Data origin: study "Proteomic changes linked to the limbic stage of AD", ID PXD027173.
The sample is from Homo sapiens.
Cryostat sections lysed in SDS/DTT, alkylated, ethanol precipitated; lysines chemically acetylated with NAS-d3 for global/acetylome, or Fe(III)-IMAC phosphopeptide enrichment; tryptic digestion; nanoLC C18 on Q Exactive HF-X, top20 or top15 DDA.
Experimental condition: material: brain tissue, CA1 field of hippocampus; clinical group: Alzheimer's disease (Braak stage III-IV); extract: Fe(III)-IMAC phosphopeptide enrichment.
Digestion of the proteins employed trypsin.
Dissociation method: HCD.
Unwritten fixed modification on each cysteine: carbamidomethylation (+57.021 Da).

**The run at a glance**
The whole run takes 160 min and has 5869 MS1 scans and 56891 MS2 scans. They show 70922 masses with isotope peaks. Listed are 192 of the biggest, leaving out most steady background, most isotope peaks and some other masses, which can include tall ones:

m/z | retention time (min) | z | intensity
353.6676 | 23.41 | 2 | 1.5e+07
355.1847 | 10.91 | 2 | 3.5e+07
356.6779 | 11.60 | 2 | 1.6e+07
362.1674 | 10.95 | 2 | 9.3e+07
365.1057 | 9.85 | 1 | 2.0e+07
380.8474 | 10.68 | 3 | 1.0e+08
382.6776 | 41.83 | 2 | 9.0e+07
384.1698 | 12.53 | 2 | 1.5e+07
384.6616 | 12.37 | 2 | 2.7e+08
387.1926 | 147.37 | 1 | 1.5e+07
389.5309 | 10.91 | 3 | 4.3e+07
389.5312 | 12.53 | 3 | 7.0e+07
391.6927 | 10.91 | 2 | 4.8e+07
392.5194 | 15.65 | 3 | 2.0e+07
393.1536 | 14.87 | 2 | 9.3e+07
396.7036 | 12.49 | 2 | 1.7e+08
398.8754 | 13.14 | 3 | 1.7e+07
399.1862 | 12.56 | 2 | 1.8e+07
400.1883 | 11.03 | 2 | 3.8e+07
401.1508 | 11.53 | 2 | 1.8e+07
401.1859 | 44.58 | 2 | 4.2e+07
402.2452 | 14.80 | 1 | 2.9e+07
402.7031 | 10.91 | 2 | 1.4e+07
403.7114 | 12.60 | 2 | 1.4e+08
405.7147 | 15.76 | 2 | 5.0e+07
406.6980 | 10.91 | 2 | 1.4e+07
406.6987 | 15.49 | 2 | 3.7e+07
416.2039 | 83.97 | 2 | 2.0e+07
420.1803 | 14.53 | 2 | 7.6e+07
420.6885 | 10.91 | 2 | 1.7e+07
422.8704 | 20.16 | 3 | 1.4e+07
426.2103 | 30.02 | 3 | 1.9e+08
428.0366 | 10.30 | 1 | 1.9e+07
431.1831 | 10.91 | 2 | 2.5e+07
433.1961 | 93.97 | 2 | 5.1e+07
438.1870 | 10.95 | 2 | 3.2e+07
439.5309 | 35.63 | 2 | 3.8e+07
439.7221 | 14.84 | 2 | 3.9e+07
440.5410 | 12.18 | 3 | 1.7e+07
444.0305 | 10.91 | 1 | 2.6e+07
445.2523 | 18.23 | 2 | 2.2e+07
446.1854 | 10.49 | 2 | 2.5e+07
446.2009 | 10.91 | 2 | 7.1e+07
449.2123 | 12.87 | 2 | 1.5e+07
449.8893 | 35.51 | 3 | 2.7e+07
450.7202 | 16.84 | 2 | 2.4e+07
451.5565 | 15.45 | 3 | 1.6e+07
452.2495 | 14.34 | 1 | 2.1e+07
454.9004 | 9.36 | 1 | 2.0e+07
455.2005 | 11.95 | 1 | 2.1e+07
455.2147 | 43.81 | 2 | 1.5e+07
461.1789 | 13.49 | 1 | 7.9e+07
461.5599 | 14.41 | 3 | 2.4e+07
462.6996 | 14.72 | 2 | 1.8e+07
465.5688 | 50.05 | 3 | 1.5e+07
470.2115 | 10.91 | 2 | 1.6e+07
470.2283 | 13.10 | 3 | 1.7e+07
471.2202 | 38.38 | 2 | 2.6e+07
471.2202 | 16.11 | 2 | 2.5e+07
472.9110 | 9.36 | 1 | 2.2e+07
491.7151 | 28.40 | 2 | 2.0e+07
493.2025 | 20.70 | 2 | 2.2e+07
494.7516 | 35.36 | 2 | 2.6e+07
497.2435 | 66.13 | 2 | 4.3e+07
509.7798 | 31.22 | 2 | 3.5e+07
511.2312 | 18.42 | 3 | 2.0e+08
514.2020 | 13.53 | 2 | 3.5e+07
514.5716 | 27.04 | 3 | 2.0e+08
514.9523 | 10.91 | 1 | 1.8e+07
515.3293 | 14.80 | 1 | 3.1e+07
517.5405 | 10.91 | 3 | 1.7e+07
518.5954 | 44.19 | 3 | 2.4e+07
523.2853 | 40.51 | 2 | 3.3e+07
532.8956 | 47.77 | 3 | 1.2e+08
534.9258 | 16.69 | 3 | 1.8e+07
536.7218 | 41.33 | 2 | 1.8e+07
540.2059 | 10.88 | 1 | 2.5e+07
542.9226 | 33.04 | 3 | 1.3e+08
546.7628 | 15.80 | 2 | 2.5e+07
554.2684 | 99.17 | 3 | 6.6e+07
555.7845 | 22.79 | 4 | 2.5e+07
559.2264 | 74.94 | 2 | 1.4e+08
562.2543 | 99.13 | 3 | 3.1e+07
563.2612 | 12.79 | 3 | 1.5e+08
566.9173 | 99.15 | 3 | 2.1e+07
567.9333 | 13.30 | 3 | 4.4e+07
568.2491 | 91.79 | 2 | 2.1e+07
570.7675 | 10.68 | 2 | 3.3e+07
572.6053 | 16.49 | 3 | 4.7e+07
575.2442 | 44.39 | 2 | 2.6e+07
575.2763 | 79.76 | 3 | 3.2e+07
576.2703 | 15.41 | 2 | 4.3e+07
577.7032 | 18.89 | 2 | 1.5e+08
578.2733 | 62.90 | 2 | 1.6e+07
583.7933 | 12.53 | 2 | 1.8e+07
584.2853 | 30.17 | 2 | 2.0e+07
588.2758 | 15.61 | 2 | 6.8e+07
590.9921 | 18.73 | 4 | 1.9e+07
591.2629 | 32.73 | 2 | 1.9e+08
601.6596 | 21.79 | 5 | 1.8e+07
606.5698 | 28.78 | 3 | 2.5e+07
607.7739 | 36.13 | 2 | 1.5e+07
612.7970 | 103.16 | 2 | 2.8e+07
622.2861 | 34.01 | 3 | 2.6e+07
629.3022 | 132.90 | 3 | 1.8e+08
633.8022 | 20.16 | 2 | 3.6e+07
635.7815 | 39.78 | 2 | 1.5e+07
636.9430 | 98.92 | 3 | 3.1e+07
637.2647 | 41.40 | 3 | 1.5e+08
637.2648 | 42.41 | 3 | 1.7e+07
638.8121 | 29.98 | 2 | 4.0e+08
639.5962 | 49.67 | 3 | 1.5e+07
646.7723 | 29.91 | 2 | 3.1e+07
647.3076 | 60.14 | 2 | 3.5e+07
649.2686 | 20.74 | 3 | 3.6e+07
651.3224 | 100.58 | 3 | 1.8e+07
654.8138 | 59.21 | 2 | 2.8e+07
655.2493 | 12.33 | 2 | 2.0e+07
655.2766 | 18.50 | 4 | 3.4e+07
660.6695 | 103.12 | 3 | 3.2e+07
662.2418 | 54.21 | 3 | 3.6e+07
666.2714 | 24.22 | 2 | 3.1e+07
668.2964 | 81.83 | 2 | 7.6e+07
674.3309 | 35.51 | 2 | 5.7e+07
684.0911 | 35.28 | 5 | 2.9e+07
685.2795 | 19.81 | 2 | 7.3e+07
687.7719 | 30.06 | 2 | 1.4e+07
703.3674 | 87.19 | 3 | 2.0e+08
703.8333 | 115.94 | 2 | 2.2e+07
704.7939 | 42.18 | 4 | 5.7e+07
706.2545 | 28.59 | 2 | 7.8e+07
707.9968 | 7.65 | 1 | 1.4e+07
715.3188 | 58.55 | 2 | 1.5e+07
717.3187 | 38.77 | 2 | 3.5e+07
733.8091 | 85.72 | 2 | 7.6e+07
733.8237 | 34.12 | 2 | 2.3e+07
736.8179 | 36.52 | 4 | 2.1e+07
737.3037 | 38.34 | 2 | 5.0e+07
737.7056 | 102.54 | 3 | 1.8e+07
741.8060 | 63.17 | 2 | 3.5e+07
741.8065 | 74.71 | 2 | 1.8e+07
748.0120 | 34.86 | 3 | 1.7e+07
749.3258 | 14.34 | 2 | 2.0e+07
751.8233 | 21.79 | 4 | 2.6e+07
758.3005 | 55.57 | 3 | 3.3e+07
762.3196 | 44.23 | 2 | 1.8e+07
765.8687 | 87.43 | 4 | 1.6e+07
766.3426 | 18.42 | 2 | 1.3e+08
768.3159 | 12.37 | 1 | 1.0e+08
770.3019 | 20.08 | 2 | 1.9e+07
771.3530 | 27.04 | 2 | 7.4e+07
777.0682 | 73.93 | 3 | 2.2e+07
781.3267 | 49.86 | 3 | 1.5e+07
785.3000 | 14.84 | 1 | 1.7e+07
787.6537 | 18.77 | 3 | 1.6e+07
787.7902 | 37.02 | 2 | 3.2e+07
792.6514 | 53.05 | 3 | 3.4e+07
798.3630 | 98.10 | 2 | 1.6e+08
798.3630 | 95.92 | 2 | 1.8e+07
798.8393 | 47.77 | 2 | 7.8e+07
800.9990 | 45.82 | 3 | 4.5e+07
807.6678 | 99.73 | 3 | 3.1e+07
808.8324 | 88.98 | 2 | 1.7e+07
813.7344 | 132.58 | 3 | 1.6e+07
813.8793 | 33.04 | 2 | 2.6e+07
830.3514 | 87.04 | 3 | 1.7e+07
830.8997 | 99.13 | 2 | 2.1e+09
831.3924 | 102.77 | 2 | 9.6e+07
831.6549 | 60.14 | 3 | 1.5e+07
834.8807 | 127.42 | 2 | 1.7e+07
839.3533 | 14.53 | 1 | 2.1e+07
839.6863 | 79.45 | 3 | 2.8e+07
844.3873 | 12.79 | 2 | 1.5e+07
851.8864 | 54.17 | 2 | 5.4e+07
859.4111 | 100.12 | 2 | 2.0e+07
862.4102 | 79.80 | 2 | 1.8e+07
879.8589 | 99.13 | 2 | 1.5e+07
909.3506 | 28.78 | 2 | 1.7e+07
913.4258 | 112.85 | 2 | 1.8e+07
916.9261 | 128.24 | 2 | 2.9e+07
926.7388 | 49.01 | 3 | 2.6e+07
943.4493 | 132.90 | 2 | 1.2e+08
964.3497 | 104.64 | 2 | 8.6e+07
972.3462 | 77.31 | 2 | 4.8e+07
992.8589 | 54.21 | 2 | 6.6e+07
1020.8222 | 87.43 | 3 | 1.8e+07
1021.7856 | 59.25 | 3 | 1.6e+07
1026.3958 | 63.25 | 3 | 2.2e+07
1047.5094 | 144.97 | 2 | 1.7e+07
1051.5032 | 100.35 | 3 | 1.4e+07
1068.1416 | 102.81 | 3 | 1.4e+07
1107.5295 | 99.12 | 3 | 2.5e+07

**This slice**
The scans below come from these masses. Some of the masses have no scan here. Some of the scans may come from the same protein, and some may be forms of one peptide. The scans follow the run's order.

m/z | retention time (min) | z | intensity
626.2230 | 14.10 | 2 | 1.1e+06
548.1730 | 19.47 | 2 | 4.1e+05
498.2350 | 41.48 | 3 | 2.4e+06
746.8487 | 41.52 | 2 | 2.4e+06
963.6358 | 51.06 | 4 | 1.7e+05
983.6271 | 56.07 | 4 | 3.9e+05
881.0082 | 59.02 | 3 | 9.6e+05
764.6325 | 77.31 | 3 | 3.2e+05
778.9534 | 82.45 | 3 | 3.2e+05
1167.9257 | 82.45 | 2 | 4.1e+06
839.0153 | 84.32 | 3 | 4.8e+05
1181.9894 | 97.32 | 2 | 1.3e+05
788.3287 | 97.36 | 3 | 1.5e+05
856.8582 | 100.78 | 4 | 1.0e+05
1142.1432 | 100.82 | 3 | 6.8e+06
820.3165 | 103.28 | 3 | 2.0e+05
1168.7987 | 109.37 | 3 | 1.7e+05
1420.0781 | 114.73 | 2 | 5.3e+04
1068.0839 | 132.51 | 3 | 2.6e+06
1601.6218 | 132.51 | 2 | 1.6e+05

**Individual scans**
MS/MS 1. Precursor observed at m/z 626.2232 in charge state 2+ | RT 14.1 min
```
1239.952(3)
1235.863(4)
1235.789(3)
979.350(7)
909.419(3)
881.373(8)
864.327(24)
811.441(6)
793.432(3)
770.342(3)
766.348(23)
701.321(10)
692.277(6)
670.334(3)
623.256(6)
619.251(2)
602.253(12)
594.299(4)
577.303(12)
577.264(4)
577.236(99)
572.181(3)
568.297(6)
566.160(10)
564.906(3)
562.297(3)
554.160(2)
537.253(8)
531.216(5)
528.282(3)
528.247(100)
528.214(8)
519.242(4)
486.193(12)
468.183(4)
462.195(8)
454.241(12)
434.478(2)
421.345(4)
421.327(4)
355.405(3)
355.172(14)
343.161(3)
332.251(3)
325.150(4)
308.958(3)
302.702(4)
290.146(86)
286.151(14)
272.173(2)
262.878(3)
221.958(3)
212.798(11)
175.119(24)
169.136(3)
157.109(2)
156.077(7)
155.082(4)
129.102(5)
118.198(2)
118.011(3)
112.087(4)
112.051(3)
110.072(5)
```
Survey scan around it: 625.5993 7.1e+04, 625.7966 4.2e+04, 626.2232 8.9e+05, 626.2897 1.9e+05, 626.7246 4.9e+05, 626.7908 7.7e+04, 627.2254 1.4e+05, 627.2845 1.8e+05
Fragment matches: {"175.119": "y(1) +R", "290.146": "y(2) +D", "462.195": "y(4) +GD", "286.151": "b(2) +RE", "623.256": "b(5) +S[+79.9663]VA", "157.109": "y(1)-H2O", "531.216": "y(5)-H3PO4", "602.253": "y(6)-H3PO4", "701.321": "y(7)-H3PO4", "355.172": "b(3)-H3PO4", "454.241": "b(4)-H3PO4", "692.277": "b(6)-H3PO4", "864.327": "b(8)-H3PO4", "979.350": "b(9)-H3PO4", "577.236": "prec-H3PO4++", "112.087": "imm(R-NH3)"}
Leading candidate: RES[+79.9663]VAS[+79.9663]GDDR, 99%

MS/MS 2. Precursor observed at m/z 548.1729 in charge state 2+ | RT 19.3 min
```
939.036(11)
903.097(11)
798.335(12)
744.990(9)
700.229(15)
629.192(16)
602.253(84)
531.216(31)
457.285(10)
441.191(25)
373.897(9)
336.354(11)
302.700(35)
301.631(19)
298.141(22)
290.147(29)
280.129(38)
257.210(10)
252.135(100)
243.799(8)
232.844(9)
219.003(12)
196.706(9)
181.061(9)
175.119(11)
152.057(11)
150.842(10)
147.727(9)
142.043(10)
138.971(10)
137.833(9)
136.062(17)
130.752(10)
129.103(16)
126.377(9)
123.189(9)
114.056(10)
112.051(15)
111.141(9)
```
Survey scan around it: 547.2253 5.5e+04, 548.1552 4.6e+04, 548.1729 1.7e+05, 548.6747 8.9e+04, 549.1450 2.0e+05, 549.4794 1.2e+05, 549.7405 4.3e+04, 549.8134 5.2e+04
Fragment matches: {"175.119": "y(1) +R", "290.147": "y(2) +D", "629.192": "y(5) +S[+79.9663]GD", "700.229": "y(6) +A", "531.216": "y(5)-H3PO4", "602.253": "y(6)-H3PO4", "301.631": "y(6)-H3PO4++", "298.141": "b(3)-H3PO4"}
Leading candidate: ES[+79.9663]VAS[+79.9663]GDDR, 99%

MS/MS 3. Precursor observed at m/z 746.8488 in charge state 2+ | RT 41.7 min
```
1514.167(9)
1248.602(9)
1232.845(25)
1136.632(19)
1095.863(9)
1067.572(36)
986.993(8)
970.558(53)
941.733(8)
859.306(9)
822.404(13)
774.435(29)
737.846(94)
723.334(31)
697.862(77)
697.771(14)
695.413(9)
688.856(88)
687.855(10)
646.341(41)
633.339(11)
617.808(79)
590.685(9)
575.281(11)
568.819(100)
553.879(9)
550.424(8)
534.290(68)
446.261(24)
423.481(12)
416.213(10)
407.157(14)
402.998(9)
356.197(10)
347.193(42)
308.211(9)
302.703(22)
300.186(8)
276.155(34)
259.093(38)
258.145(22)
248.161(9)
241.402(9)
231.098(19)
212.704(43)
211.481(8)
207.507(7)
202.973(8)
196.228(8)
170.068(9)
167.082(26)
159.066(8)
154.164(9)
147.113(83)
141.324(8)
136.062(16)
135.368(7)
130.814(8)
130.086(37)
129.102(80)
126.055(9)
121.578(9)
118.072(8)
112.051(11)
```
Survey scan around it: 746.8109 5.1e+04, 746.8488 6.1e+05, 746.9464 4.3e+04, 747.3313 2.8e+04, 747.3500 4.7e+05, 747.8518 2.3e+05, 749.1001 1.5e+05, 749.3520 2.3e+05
Fragment matches: {"147.113": "y(1) +K", "276.155": "y(2) +E", "347.193": "y(3) +A", "446.261": "y(4) +V", "646.341": "y(6) +AE", "774.435": "y(7) +K", "970.558": "y(9) +PV", "617.808": "y(11)++ +PS[+79.9663]", "259.093": "b(2) +EE", "129.102": "y(1)-H2O", "130.086": "y(1)-NH3", "258.145": "y(2)-H2O", "1136.632": "y(11)-H3PO4", "568.819": "y(11)-H3PO4++", "633.339": "y(12)-H3PO4++", "1248.602": "b(12)-H3PO4", "231.098": "a(2)", "697.862": "prec-H3PO4++", "737.846": "prec-H2O++"}
Leading candidate: EEPS[+79.9663]PVKAEVAEK, 99%

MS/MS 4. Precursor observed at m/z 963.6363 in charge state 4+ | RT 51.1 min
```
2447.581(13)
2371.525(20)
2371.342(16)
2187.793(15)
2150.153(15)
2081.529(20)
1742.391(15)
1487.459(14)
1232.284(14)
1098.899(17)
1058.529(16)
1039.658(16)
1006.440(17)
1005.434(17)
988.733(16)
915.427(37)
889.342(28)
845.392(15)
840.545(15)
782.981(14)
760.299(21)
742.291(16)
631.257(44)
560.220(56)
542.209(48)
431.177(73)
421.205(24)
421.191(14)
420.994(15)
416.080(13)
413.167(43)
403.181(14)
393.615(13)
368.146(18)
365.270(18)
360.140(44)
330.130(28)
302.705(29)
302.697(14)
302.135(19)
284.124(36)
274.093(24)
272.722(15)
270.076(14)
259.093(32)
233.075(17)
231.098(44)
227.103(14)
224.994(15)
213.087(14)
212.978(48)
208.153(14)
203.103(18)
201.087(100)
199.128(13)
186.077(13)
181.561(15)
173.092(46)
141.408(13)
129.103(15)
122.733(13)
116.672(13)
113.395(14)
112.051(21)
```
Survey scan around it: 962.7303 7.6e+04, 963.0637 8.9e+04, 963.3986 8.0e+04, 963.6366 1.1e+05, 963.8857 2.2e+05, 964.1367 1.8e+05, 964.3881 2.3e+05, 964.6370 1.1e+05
Fragment matches: {"1005.434": "y(9)", "201.087": "b(2) +AE", "302.135": "b(3) +T", "431.177": "b(4) +E", "560.220": "b(5) +E", "631.257": "b(6) +A", "760.299": "b(7) +E", "889.342": "b(8) +E", "129.103": "y(1)-H2O", "284.124": "b(3)-H2O", "413.167": "b(4)-H2O", "542.209": "b(5)-H2O", "742.291": "b(7)-H2O", "173.092": "a(2)", "403.181": "a(4)", "330.130": "internal EEA", "360.140": "internal ETE", "1006.440": "y(9) M+1"}
Leading candidate: AETEEAEEPEEDGEEHVCVSASKHS[+79.9663]PTEDEESAK, 30%; else AETEEAEEPEEDGEEHVCVS[+79.9663]ASKHSPTEDEESAK, 15%; else AETEEAEEPEEDGEEHVCVSAS[+79.9663]KHSPTEDEESAK, 10%

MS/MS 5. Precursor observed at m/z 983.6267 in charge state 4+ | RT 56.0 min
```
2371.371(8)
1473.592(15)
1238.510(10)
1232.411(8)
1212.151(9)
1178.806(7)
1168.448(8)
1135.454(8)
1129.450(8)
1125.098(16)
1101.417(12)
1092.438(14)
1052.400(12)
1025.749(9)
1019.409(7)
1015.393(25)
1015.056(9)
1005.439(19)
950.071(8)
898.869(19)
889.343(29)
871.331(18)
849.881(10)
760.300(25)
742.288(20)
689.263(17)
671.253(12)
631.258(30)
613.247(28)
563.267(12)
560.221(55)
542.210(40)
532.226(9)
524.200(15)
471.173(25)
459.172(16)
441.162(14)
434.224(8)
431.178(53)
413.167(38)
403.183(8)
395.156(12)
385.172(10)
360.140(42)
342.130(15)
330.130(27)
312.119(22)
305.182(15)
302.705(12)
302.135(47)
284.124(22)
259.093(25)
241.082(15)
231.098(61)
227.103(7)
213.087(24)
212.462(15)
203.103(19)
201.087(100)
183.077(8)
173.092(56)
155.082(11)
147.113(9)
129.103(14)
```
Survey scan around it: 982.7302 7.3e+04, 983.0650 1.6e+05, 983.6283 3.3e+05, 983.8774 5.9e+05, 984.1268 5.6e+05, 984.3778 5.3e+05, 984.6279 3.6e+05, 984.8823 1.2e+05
Fragment matches: {"147.113": "y(1) +K", "305.182": "y(3) +SA", "434.224": "y(4) +E", "563.267": "y(5) +E", "1005.439": "y(9)", "1129.450": "y(19)++", "1015.056": "y(26)+++", "201.087": "b(2) +AE", "302.135": "b(3) +T", "431.178": "b(4) +E", "560.221": "b(5) +E", "631.258": "b(6) +A", "760.300": "b(7) +E", "889.343": "b(8) +E", "129.103": "y(1)-H2O", "1052.400": "y(18)-NH3++", "183.077": "b(2)-H2O", "284.124": "b(3)-H2O", "413.167": "b(4)-H2O", "542.210": "b(5)-H2O", "613.247": "b(6)-H2O", "742.288": "b(7)-H2O", "871.331": "b(8)-H2O", "173.092": "a(2)", "403.183": "a(4)", "532.226": "a(5)", "203.103": "internal ET-CO", "213.087": "internal ET-H2O", "227.103": "internal EP", "231.098": "internal ET", "241.082": "internal EE-H2O", "259.093": "internal EE", "312.119": "internal EEA-H2O", "330.130": "internal EEA", "342.130": "internal ETE-H2O", "360.140": "internal ETE", "459.172": "internal EEAE", "471.173": "internal PEED", "1015.393": "y(26)+++ M+1"}
Leading candidate: AETEEAEEPEEDGEEHVCVSAS[+79.9663]KHS[+79.9663]PTEDEESAK, 45%; else AETEEAEEPEEDGEEHVCVS[+79.9663]ASKHS[+79.9663]PTEDEESAK, 35%; else AETEEAEEPEEDGEEHVCVS[+79.9663]AS[+79.9663]KHSPTEDEESAK, 10%

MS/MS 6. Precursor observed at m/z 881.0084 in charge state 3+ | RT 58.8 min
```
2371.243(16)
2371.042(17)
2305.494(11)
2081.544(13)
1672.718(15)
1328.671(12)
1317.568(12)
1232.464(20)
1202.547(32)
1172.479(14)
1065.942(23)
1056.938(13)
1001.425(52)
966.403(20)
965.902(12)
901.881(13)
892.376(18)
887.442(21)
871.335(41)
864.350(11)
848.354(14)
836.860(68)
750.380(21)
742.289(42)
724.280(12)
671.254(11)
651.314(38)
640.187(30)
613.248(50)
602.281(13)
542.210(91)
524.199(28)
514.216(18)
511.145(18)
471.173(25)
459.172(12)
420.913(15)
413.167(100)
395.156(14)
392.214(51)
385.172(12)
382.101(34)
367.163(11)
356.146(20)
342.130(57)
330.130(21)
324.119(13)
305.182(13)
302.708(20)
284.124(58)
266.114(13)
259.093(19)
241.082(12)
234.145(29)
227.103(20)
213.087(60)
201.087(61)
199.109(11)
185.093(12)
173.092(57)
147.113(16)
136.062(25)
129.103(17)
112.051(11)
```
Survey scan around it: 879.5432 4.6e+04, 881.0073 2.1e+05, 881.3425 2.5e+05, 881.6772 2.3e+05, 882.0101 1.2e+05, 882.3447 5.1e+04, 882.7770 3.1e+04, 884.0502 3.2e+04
Fragment matches: {"147.113": "y(1) +K", "234.145": "y(2) +S", "305.182": "y(3) +A", "392.214": "y(4) +S", "651.314": "y(6) +CV", "750.380": "y(7) +V", "887.442": "y(8) +H", "1202.547": "y(11) +GEE", "1317.568": "y(12) +D", "1672.718": "y(15) +PEE", "836.860": "y(15)++", "965.902": "y(17)++ +EE", "1001.425": "y(18)++ +A", "1065.942": "y(19)++ +E", "201.087": "b(2) +AE", "382.101": "b(3) +T[+79.9663]", "511.145": "b(4) +E", "640.187": "b(5) +E", "129.103": "y(1)-H2O", "892.376": "y(16)-H2O++", "1056.938": "y(19)-H2O++", "284.124": "b(3)-H3PO4", "413.167": "b(4)-H3PO4", "542.210": "b(5)-H3PO4", "613.248": "b(6)-H3PO4", "742.289": "b(7)-H3PO4", "871.335": "b(8)-H3PO4", "173.092": "a(2)", "848.354": "prec-H3PO4+++", "199.109": "internal EP-CO", "227.103": "internal EP", "241.082": "internal EE-H2O", "259.093": "internal EE", "330.130": "internal EEA", "356.146": "internal EEP", "459.172": "internal EEAE", "471.173": "internal PEED", "966.403": "y(17)++ M+1"}
Leading candidate: AET[+79.9663]EEAEEPEEDGEEHVCVSASK, 99%

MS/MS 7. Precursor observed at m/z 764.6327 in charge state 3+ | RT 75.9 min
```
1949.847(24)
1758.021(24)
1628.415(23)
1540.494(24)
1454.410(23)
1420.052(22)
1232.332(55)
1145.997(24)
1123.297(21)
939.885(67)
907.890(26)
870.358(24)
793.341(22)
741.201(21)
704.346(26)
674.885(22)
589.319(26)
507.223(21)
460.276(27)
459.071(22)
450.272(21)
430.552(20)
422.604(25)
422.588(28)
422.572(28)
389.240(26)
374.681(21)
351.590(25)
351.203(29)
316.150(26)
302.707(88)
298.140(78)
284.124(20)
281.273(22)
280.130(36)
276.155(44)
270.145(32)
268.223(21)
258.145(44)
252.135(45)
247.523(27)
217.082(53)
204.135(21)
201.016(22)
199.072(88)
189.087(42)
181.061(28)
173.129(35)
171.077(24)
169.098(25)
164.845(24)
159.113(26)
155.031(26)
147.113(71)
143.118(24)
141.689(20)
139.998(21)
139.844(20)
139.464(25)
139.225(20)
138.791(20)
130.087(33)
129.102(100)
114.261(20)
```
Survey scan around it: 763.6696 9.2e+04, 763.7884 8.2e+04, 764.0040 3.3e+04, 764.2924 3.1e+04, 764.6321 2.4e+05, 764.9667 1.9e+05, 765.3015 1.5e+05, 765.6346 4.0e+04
Fragment matches: {"147.113": "y(1) +K", "276.155": "y(2) +E", "389.240": "y(3) +I", "460.276": "y(4) +A", "589.319": "y(5) +E", "704.346": "y(6) +D", "217.082": "b(2) +ES", "316.150": "b(3) +V", "129.102": "y(1)-H2O", "130.087": "y(1)-NH3", "258.145": "y(2)-H2O", "939.885": "y(17)-H3PO4++", "199.072": "b(2)-H2O", "298.140": "b(3)-H2O", "189.087": "a(2)"}
Leading candidate: ESVAS[+79.9663]GDDRAEEDM[+15.9949]DEAIEK, 90%

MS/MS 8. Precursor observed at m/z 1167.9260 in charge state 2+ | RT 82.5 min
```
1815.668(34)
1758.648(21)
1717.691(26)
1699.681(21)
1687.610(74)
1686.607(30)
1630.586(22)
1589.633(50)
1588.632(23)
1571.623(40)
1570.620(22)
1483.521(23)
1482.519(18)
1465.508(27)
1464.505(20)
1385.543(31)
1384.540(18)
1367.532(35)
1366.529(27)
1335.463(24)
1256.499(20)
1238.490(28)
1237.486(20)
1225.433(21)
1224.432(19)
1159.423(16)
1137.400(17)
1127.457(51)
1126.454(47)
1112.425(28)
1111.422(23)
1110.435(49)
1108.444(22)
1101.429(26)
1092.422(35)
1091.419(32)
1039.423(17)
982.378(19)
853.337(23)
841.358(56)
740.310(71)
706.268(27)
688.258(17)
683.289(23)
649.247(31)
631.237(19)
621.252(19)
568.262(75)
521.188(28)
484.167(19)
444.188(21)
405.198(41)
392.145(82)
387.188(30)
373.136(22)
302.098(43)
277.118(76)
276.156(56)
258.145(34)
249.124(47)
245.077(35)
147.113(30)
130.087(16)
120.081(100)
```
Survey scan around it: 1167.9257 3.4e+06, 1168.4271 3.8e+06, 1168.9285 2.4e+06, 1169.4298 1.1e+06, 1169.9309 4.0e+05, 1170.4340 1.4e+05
Fragment matches: {"147.113": "y(1) +K", "276.156": "y(2) +E", "405.198": "y(3) +E", "568.262": "y(4) +Y", "683.289": "y(5) +D", "740.310": "y(6) +G", "841.358": "y(7) +T", "1137.400": "y(9) +S[+79.9663]E", "1224.432": "y(10) +S", "1482.519": "y(12) +EE", "1686.607": "y(14) +GF", "277.118": "b(2) +FE", "392.145": "b(3) +D", "521.188": "b(4) +E", "649.247": "b(6) +GA", "706.268": "b(7) +G", "853.337": "b(8) +F", "982.378": "b(9) +E", "1111.422": "b(10) +E", "130.087": "y(1)-NH3", "258.145": "y(2)-H2O", "387.188": "y(3)-H2O", "1039.423": "y(9)-H3PO4", "1126.454": "y(10)-H3PO4", "1335.463": "y(11)-H2O", "1384.540": "y(12)-H3PO4", "1464.505": "y(12)-H2O", "1588.632": "y(14)-H3PO4", "631.237": "b(6)-H2O", "688.258": "b(7)-H2O", "249.124": "a(2)", "621.252": "a(6)", "1159.423": "prec-NH3++", "245.077": "internal ED", "302.098": "internal DEG", "373.136": "internal DEGA", "120.081": "imm(F)", "1112.425": "b(10) M+1", "1127.457": "y(10)-H3PO4 M+1", "1225.433": "y(10) M+1", "1385.543": "y(12)-H3PO4 M+1", "1465.508": "y(12)-H2O M+1", "1483.521": "y(12) M+1"}
Leading candidate: FEDEGAGFEESS[+79.9663]ETGDYEEK, 95%

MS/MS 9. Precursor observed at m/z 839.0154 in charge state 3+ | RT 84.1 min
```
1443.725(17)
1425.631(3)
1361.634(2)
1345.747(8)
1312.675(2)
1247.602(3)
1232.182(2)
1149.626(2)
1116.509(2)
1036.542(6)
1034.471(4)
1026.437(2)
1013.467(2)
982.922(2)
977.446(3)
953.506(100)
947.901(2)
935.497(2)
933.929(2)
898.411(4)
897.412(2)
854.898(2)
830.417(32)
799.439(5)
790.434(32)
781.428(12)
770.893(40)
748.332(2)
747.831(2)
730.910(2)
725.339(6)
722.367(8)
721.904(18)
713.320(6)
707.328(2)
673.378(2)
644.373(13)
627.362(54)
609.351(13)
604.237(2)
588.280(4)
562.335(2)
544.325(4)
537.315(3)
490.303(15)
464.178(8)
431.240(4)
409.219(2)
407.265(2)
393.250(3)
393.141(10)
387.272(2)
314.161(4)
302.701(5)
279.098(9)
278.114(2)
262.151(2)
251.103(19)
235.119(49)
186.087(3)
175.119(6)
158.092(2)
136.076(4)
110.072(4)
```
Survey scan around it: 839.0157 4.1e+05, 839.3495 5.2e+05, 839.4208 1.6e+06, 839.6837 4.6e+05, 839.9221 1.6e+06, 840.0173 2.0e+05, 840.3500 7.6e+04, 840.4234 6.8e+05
Fragment matches: {"175.119": "y(1) +R", "262.151": "y(2) +S", "409.219": "y(3) +F", "537.315": "y(4) +K", "1425.631": "y(12)", "713.320": "y(12)++", "982.922": "y(17)++", "1026.437": "y(18)++ +S", "279.098": "b(2) +DY", "393.141": "b(3) +N", "464.178": "b(4) +A", "158.092": "y(1)-NH3", "1361.634": "y(12)-CH4SO", "747.831": "y(13)-H3PO4++", "854.898": "y(15)-H3PO4++", "898.411": "y(16)-H3PO4++", "933.929": "y(17)-H3PO4++", "977.446": "y(18)-H3PO4++", "604.237": "b(6)-H2O", "251.103": "a(2)", "136.076": "imm(Y)", "748.332": "y(13)-H3PO4++ M+1"}
Leading candidate: DYNASASTIS[+79.9663]PPSSM[+15.9949]EEDKFSR, 98%

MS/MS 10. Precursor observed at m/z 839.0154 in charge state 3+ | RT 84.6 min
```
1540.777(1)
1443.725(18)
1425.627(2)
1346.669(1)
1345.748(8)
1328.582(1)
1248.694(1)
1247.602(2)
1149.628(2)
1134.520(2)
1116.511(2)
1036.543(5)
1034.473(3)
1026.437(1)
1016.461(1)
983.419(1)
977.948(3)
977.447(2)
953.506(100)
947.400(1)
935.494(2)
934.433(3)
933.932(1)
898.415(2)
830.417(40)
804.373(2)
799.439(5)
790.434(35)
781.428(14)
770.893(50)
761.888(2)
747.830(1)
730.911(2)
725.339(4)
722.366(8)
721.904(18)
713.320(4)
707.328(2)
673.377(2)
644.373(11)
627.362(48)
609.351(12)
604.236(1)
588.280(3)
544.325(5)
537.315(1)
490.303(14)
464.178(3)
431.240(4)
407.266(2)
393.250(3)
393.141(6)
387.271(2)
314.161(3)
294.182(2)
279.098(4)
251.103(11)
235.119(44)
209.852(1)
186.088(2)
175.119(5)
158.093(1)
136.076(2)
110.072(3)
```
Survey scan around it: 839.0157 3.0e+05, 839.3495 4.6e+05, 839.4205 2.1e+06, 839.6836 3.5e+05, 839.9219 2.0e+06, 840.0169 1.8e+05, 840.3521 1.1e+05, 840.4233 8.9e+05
Same precursor as scan 9. Recurring here: scan 9's b(2), b(3), b(4), y(1), y(4), y(12), y(12)++ and y(18)++.
Fragment matches: {"175.119": "y(1) +R", "537.315": "y(4) +KFS", "1328.582": "y(11)", "1425.627": "y(12) +P", "713.320": "y(12)++", "947.400": "y(16)++", "1026.437": "y(18)++ +SA", "279.098": "b(2) +DY", "393.141": "b(3) +N", "464.178": "b(4) +A", "158.093": "y(1)-NH3", "747.830": "y(13)-H3PO4++", "804.373": "y(14)-H3PO4++", "898.415": "y(16)-H3PO4++", "933.932": "y(17)-H3PO4++", "977.447": "y(18)-H3PO4++", "604.236": "b(6)-H2O", "251.103": "a(2)", "136.076": "imm(Y)", "934.433": "y(17)-H3PO4++ M+1", "977.948": "y(18)-H3PO4++ M+1"}
Leading candidate: DYNASASTIS[+79.9663]PPSSM[+15.9949]EEDKFSR, 90%

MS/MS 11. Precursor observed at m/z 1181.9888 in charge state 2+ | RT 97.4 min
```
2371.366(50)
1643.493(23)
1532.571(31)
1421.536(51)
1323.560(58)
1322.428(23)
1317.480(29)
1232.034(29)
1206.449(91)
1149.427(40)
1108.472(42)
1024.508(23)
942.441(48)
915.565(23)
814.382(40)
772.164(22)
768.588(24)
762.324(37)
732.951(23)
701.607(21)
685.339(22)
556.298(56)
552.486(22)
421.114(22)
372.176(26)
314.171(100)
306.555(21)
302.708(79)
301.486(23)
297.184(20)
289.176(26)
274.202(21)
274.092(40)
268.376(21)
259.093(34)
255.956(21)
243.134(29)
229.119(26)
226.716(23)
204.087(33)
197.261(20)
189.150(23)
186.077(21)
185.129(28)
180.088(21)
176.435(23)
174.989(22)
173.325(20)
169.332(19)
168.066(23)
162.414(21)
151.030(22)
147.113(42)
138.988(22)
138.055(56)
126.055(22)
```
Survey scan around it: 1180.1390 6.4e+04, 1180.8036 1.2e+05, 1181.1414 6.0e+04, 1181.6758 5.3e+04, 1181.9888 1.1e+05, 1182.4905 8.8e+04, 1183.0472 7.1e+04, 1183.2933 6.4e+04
Fragment matches: {"147.113": "y(1) +K", "1149.427": "y(9)", "1206.449": "y(10) +G", "1421.536": "y(12) +SQ", "185.129": "b(2) +IA", "314.171": "b(3) +E", "556.298": "b(5) +LE", "685.339": "b(6) +E", "814.382": "b(7) +E", "942.441": "b(8) +Q", "762.324": "y(6)-H3PO4", "1108.472": "y(10)-H3PO4", "1317.480": "y(11)-NH3", "1323.560": "y(12)-H3PO4", "1532.571": "y(13)-NH3", "372.176": "internal ELE"}
Leading candidate: IAELEEEQSQGSTTNS[+79.9663]DWMK, 98%

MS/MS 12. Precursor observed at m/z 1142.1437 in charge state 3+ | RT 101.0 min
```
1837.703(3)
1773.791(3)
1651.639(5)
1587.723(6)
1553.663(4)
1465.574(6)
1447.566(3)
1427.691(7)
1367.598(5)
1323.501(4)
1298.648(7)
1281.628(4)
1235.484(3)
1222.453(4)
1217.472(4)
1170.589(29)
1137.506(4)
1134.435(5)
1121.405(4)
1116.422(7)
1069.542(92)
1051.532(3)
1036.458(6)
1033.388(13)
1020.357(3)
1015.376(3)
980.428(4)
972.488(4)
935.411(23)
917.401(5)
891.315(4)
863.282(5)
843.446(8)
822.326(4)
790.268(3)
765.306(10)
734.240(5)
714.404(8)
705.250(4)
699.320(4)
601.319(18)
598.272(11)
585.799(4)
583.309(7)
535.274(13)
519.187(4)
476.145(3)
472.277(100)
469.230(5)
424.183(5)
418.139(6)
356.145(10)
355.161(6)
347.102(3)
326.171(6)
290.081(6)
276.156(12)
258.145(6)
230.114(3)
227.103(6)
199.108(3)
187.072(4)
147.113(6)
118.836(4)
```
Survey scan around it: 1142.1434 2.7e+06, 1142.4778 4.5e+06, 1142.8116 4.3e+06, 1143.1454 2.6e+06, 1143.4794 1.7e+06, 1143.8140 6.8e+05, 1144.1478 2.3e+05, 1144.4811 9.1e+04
Fragment matches: {"147.113": "y(1) +K", "276.156": "y(2) +E", "472.277": "y(4) +PV", "601.319": "y(5) +E", "714.404": "y(6) +L", "843.446": "y(7) +E", "972.488": "y(8) +E", "1069.542": "y(9) +P", "535.274": "y(9)++", "1170.589": "y(10) +T", "585.799": "y(10)++", "1298.648": "y(11) +Q", "1427.691": "y(12) +E", "1587.723": "y(13) +C", "1773.791": "y(15) +GE", "980.428": "y(17)++ +GE", "355.161": "b(4)", "734.240": "b(7) +S[+79.9663]PD", "863.282": "b(8) +E", "1033.388": "b(10) +GI", "1134.435": "b(11) +T", "1235.484": "b(12) +T", "1465.574": "b(14) +TE", "1651.639": "b(16) +GE", "1837.703": "b(18) +GE", "258.145": "y(2)-H2O", "583.309": "y(5)-H2O", "1051.532": "y(9)-H2O", "1281.628": "y(11)-NH3", "424.183": "b(5)-H3PO4", "765.306": "b(8)-H3PO4", "822.326": "b(9)-H3PO4", "935.411": "b(10)-H3PO4", "1015.376": "b(10)-H2O", "1036.458": "b(11)-H3PO4", "1116.422": "b(11)-H2O", "1137.506": "b(12)-H3PO4", "1217.472": "b(12)-H2O", "1367.598": "b(14)-H3PO4", "1447.566": "b(14)-H2O", "1553.663": "b(16)-H3PO4", "187.072": "internal EG", "199.108": "internal TP", "227.103": "internal PE", "230.114": "internal QT", "290.081": "internal EC", "326.171": "internal EPV", "347.102": "internal GEC", "356.145": "internal PEE", "418.139": "internal CEQ", "469.230": "internal PEEL", "476.145": "internal EGEC", "519.187": "internal CEQT", "598.272": "internal PEELE"}
Leading candidate: GPAES[+79.9663]PDEGITTTEGEGECEQTPEELEPVEK, 99%

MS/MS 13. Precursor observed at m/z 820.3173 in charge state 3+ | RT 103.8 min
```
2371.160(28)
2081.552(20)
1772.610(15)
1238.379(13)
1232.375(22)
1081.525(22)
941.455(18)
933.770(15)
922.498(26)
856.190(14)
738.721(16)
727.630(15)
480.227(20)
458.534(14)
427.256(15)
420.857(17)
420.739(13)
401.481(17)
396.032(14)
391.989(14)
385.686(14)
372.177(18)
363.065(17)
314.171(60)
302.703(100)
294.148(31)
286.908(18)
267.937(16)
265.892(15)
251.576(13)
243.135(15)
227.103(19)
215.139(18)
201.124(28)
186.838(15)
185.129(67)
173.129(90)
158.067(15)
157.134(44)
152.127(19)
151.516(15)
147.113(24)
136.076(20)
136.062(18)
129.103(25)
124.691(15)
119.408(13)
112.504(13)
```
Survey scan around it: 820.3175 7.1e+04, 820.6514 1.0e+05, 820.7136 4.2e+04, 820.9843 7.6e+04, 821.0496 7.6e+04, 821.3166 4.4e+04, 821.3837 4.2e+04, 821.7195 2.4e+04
Fragment matches: {"147.113": "y(1) +K", "294.148": "y(2) +M[+15.9949]", "480.227": "y(3) +W", "185.129": "b(2) +IA", "314.171": "b(3) +E", "427.256": "b(4) +L", "129.103": "y(1)-H2O", "157.134": "a(2)", "372.177": "internal ELE"}
Leading candidate: IAELEEEQSQGS[+79.9663]TTNS[+79.9663]DWM[+15.9949]K, 20%; else IAELEEEQS[+79.9663]QGSTTNS[+79.9663]DWM[+15.9949]K, 15%; else IAELEEEQSQGST[+79.9663]TNS[+79.9663]DWM[+15.9949]K, 10%; else IAELEEEQSQGS[+79.9663]TT[+79.9663]NSDWM[+15.9949]K, 10%

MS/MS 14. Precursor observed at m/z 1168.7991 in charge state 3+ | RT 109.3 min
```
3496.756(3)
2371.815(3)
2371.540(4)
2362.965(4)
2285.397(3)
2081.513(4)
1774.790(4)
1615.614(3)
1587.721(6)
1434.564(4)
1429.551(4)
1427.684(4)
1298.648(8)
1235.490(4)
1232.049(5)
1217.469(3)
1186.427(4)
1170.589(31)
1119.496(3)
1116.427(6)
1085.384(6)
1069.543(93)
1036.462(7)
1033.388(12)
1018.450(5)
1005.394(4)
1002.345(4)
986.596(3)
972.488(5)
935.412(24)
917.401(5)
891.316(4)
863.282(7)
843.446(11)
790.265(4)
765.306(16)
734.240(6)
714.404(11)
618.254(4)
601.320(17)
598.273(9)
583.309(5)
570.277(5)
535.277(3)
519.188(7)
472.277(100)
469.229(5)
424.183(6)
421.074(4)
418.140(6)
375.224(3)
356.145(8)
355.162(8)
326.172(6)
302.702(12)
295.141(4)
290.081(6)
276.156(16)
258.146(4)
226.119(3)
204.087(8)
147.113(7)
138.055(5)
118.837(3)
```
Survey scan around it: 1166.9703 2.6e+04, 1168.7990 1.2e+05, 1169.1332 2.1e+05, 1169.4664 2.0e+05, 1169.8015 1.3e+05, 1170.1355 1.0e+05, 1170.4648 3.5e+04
Compared with scan 12, the neutral mass is about 79.97 Da heavier. Shared peaks include that scan's y(7), y(8), y(9), y(9)++, y(10), y(11), y(12) and y(13).
Fragment matches: {"147.113": "y(1) +K", "276.156": "y(2) +E", "375.224": "y(3) +V", "472.277": "y(4) +P", "601.320": "y(5) +E", "714.404": "y(6) +L", "843.446": "y(7) +E", "972.488": "y(8) +E", "1069.543": "y(9) +P", "535.277": "y(9)++", "1170.589": "y(10) +T", "1298.648": "y(11) +Q", "1427.684": "y(12) +E", "1587.721": "y(13) +C", "226.119": "b(3) +GPA", "355.162": "b(4) +E", "734.240": "b(7) +S[+79.9663]PD", "863.282": "b(8) +E", "1033.388": "b(10) +GI", "1235.490": "b(12) +TT", "258.146": "y(2)-H2O", "583.309": "y(5)-H2O", "424.183": "b(5)-H3PO4", "765.306": "b(8)-H3PO4", "935.412": "b(10)-H3PO4", "1036.462": "b(11)-H3PO4", "1116.427": "b(11)-H2O", "1217.469": "b(12)-H2O", "1005.394": "a(10)", "290.081": "internal EC", "326.172": "internal EPV", "356.145": "internal PEE", "418.140": "internal CEQ", "469.229": "internal PEEL", "519.188": "internal CEQT", "598.273": "internal PEELE"}
Leading candidate: GPAES[+79.9663]PDEGITTT[+79.9663]EGEGECEQTPEELEPVEK, 70%; else GPAES[+79.9663]PDEGITT[+79.9663]TEGEGECEQTPEELEPVEK, 25%

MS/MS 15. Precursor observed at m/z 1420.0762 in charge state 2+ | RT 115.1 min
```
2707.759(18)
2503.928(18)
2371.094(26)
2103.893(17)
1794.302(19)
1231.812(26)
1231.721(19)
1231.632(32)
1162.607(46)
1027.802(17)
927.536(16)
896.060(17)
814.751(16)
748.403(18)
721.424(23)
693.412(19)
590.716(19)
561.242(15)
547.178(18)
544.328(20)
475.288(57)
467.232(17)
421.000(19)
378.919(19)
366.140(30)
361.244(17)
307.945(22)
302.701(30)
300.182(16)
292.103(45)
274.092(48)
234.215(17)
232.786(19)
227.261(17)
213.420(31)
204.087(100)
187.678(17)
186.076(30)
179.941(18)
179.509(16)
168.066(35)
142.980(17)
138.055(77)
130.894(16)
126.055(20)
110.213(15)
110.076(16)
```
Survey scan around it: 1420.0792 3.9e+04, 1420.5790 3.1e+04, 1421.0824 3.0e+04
Fragment matches: {"361.244": "y(3) +ITK", "475.288": "y(4) +N", "721.424": "y(6) +FV", "1162.607": "y(10)", "1231.632": "y(11)-H3PO4"}
Leading candidate: DVM[+15.9949]SDETNNEETES[+79.9663]PSQEFVNITK, 60%

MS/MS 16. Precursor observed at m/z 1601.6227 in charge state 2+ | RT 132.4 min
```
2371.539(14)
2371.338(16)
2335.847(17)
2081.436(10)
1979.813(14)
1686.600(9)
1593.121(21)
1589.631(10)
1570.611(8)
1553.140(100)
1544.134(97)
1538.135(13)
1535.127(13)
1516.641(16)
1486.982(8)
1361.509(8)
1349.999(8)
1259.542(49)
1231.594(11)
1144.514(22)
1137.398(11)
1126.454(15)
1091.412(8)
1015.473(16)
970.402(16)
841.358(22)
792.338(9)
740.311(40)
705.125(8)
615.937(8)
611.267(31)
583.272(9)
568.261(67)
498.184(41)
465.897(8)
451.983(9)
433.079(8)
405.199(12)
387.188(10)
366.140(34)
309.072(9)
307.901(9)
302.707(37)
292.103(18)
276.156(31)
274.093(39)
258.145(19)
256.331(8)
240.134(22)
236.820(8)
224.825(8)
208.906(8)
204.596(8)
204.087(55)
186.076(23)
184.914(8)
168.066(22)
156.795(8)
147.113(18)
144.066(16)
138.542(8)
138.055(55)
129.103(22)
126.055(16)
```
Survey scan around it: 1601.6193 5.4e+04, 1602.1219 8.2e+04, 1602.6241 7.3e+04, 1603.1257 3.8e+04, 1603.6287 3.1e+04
Against scan 8, the neutral mass is about 867.39 Da heavier. Recurring here: scan 8's y(1), y(2), y(3), y(4), y(7), y(9) and y(14). Shifted by that mass: that scan's b(2) to 1144.514 (b(10) here), b(3) to 1259.542 (b(11) here), b(6) to 1516.641 (b(14) here).
Fragment matches: {"147.113": "y(1) +K", "276.156": "y(2) +E", "405.199": "y(3) +E", "568.261": "y(4) +Y", "841.358": "y(7) +TGD", "970.402": "y(8) +E", "1137.398": "y(9) +S[+79.9663]", "1686.600": "y(14)", "498.184": "b(5)", "611.267": "b(6) +I", "740.311": "b(7) +E", "1015.473": "b(9) +KF", "1144.514": "b(10) +E", "1259.542": "b(11) +D", "1516.641": "b(14) +EGA", "129.103": "y(1)-H2O", "258.145": "y(2)-H2O", "387.188": "y(3)-H2O", "1126.454": "y(10)-H3PO4", "240.134": "a(3)", "583.272": "a(6)", "1593.121": "prec-NH3++"}
Leading candidate: [-17.0265]-QGVDDIEKFEDEGAGFEESS[+79.9663]ETGDYEEK, 95%; else [-17.0265]-QGVDDIEKFEDEGAGFEES[+79.9663]SETGDYEEK, 5%

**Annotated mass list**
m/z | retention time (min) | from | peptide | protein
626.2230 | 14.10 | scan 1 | RES[+79.9663]VAS[+79.9663]GDDR | MAP1B
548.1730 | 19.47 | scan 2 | ES[+79.9663]VAS[+79.9663]GDDR | MAP1B
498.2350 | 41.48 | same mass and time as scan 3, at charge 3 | EEPS[+79.9663]PVKAEVAEK | MAP1B
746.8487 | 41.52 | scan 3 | EEPS[+79.9663]PVKAEVAEK | MAP1B
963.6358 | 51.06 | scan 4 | AETEEAEEPEEDGEEHVCVSASKHS[+79.9663]PTEDEESAK (only a guess) | MAP1B, if the peptide is right
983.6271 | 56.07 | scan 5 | AETEEAEEPEEDGEEHVCVSAS[+79.9663]KHS[+79.9663]PTEDEESAK (site uncertain) | MAP1B
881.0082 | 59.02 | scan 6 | AET[+79.9663]EEAEEPEEDGEEHVCVSASK | MAP1B
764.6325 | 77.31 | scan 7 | ESVAS[+79.9663]GDDRAEEDM[+15.9949]DEAIEK | MAP1B
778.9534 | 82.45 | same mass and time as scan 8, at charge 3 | FEDEGAGFEESS[+79.9663]ETGDYEEK | MAP1B
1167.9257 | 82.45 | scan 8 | FEDEGAGFEESS[+79.9663]ETGDYEEK | MAP1B
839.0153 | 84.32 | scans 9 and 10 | DYNASASTIS[+79.9663]PPSSM[+15.9949]EEDKFSR | MAP1B
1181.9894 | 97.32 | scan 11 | IAELEEEQSQGSTTNS[+79.9663]DWMK | MAP1B
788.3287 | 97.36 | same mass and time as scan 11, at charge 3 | IAELEEEQSQGSTTNS[+79.9663]DWMK | MAP1B
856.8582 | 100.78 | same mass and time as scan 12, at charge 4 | GPAES[+79.9663]PDEGITTTEGEGECEQTPEELEPVEK | MAP1B
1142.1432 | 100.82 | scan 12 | GPAES[+79.9663]PDEGITTTEGEGECEQTPEELEPVEK | MAP1B
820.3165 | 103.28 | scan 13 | IAELEEEQSQGS[+79.9663]TTNS[+79.9663]DWM[+15.9949]K (only a guess) | MAP1B, if the peptide is right
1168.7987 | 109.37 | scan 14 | GPAES[+79.9663]PDEGITTT[+79.9663]EGEGECEQTPEELEPVEK (site uncertain) | MAP1B
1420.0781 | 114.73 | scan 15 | DVM[+15.9949]SDETNNEETES[+79.9663]PSQEFVNITK (uncertain) | MAP1B, if the peptide is right
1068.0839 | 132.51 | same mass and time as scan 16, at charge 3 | [-17.0265]-QGVDDIEKFEDEGAGFEESS[+79.9663]ETGDYEEK (site uncertain) | MAP1B
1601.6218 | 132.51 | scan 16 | [-17.0265]-QGVDDIEKFEDEGAGFEESS[+79.9663]ETGDYEEK (site uncertain) | MAP1B

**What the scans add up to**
- Scans 1, 2, 3, 5, 6, 7, 8, 9, 10, 11, 12, 14 and 16: 11 peptides of Microtubule-associated protein 1B (MAP1B, P46821). These scans cover residues 328-347, 611-623, 887-979, 990-1010 and 1199-1220 of its 2468 residues. Scans 4, 13 and 15 may belong here too.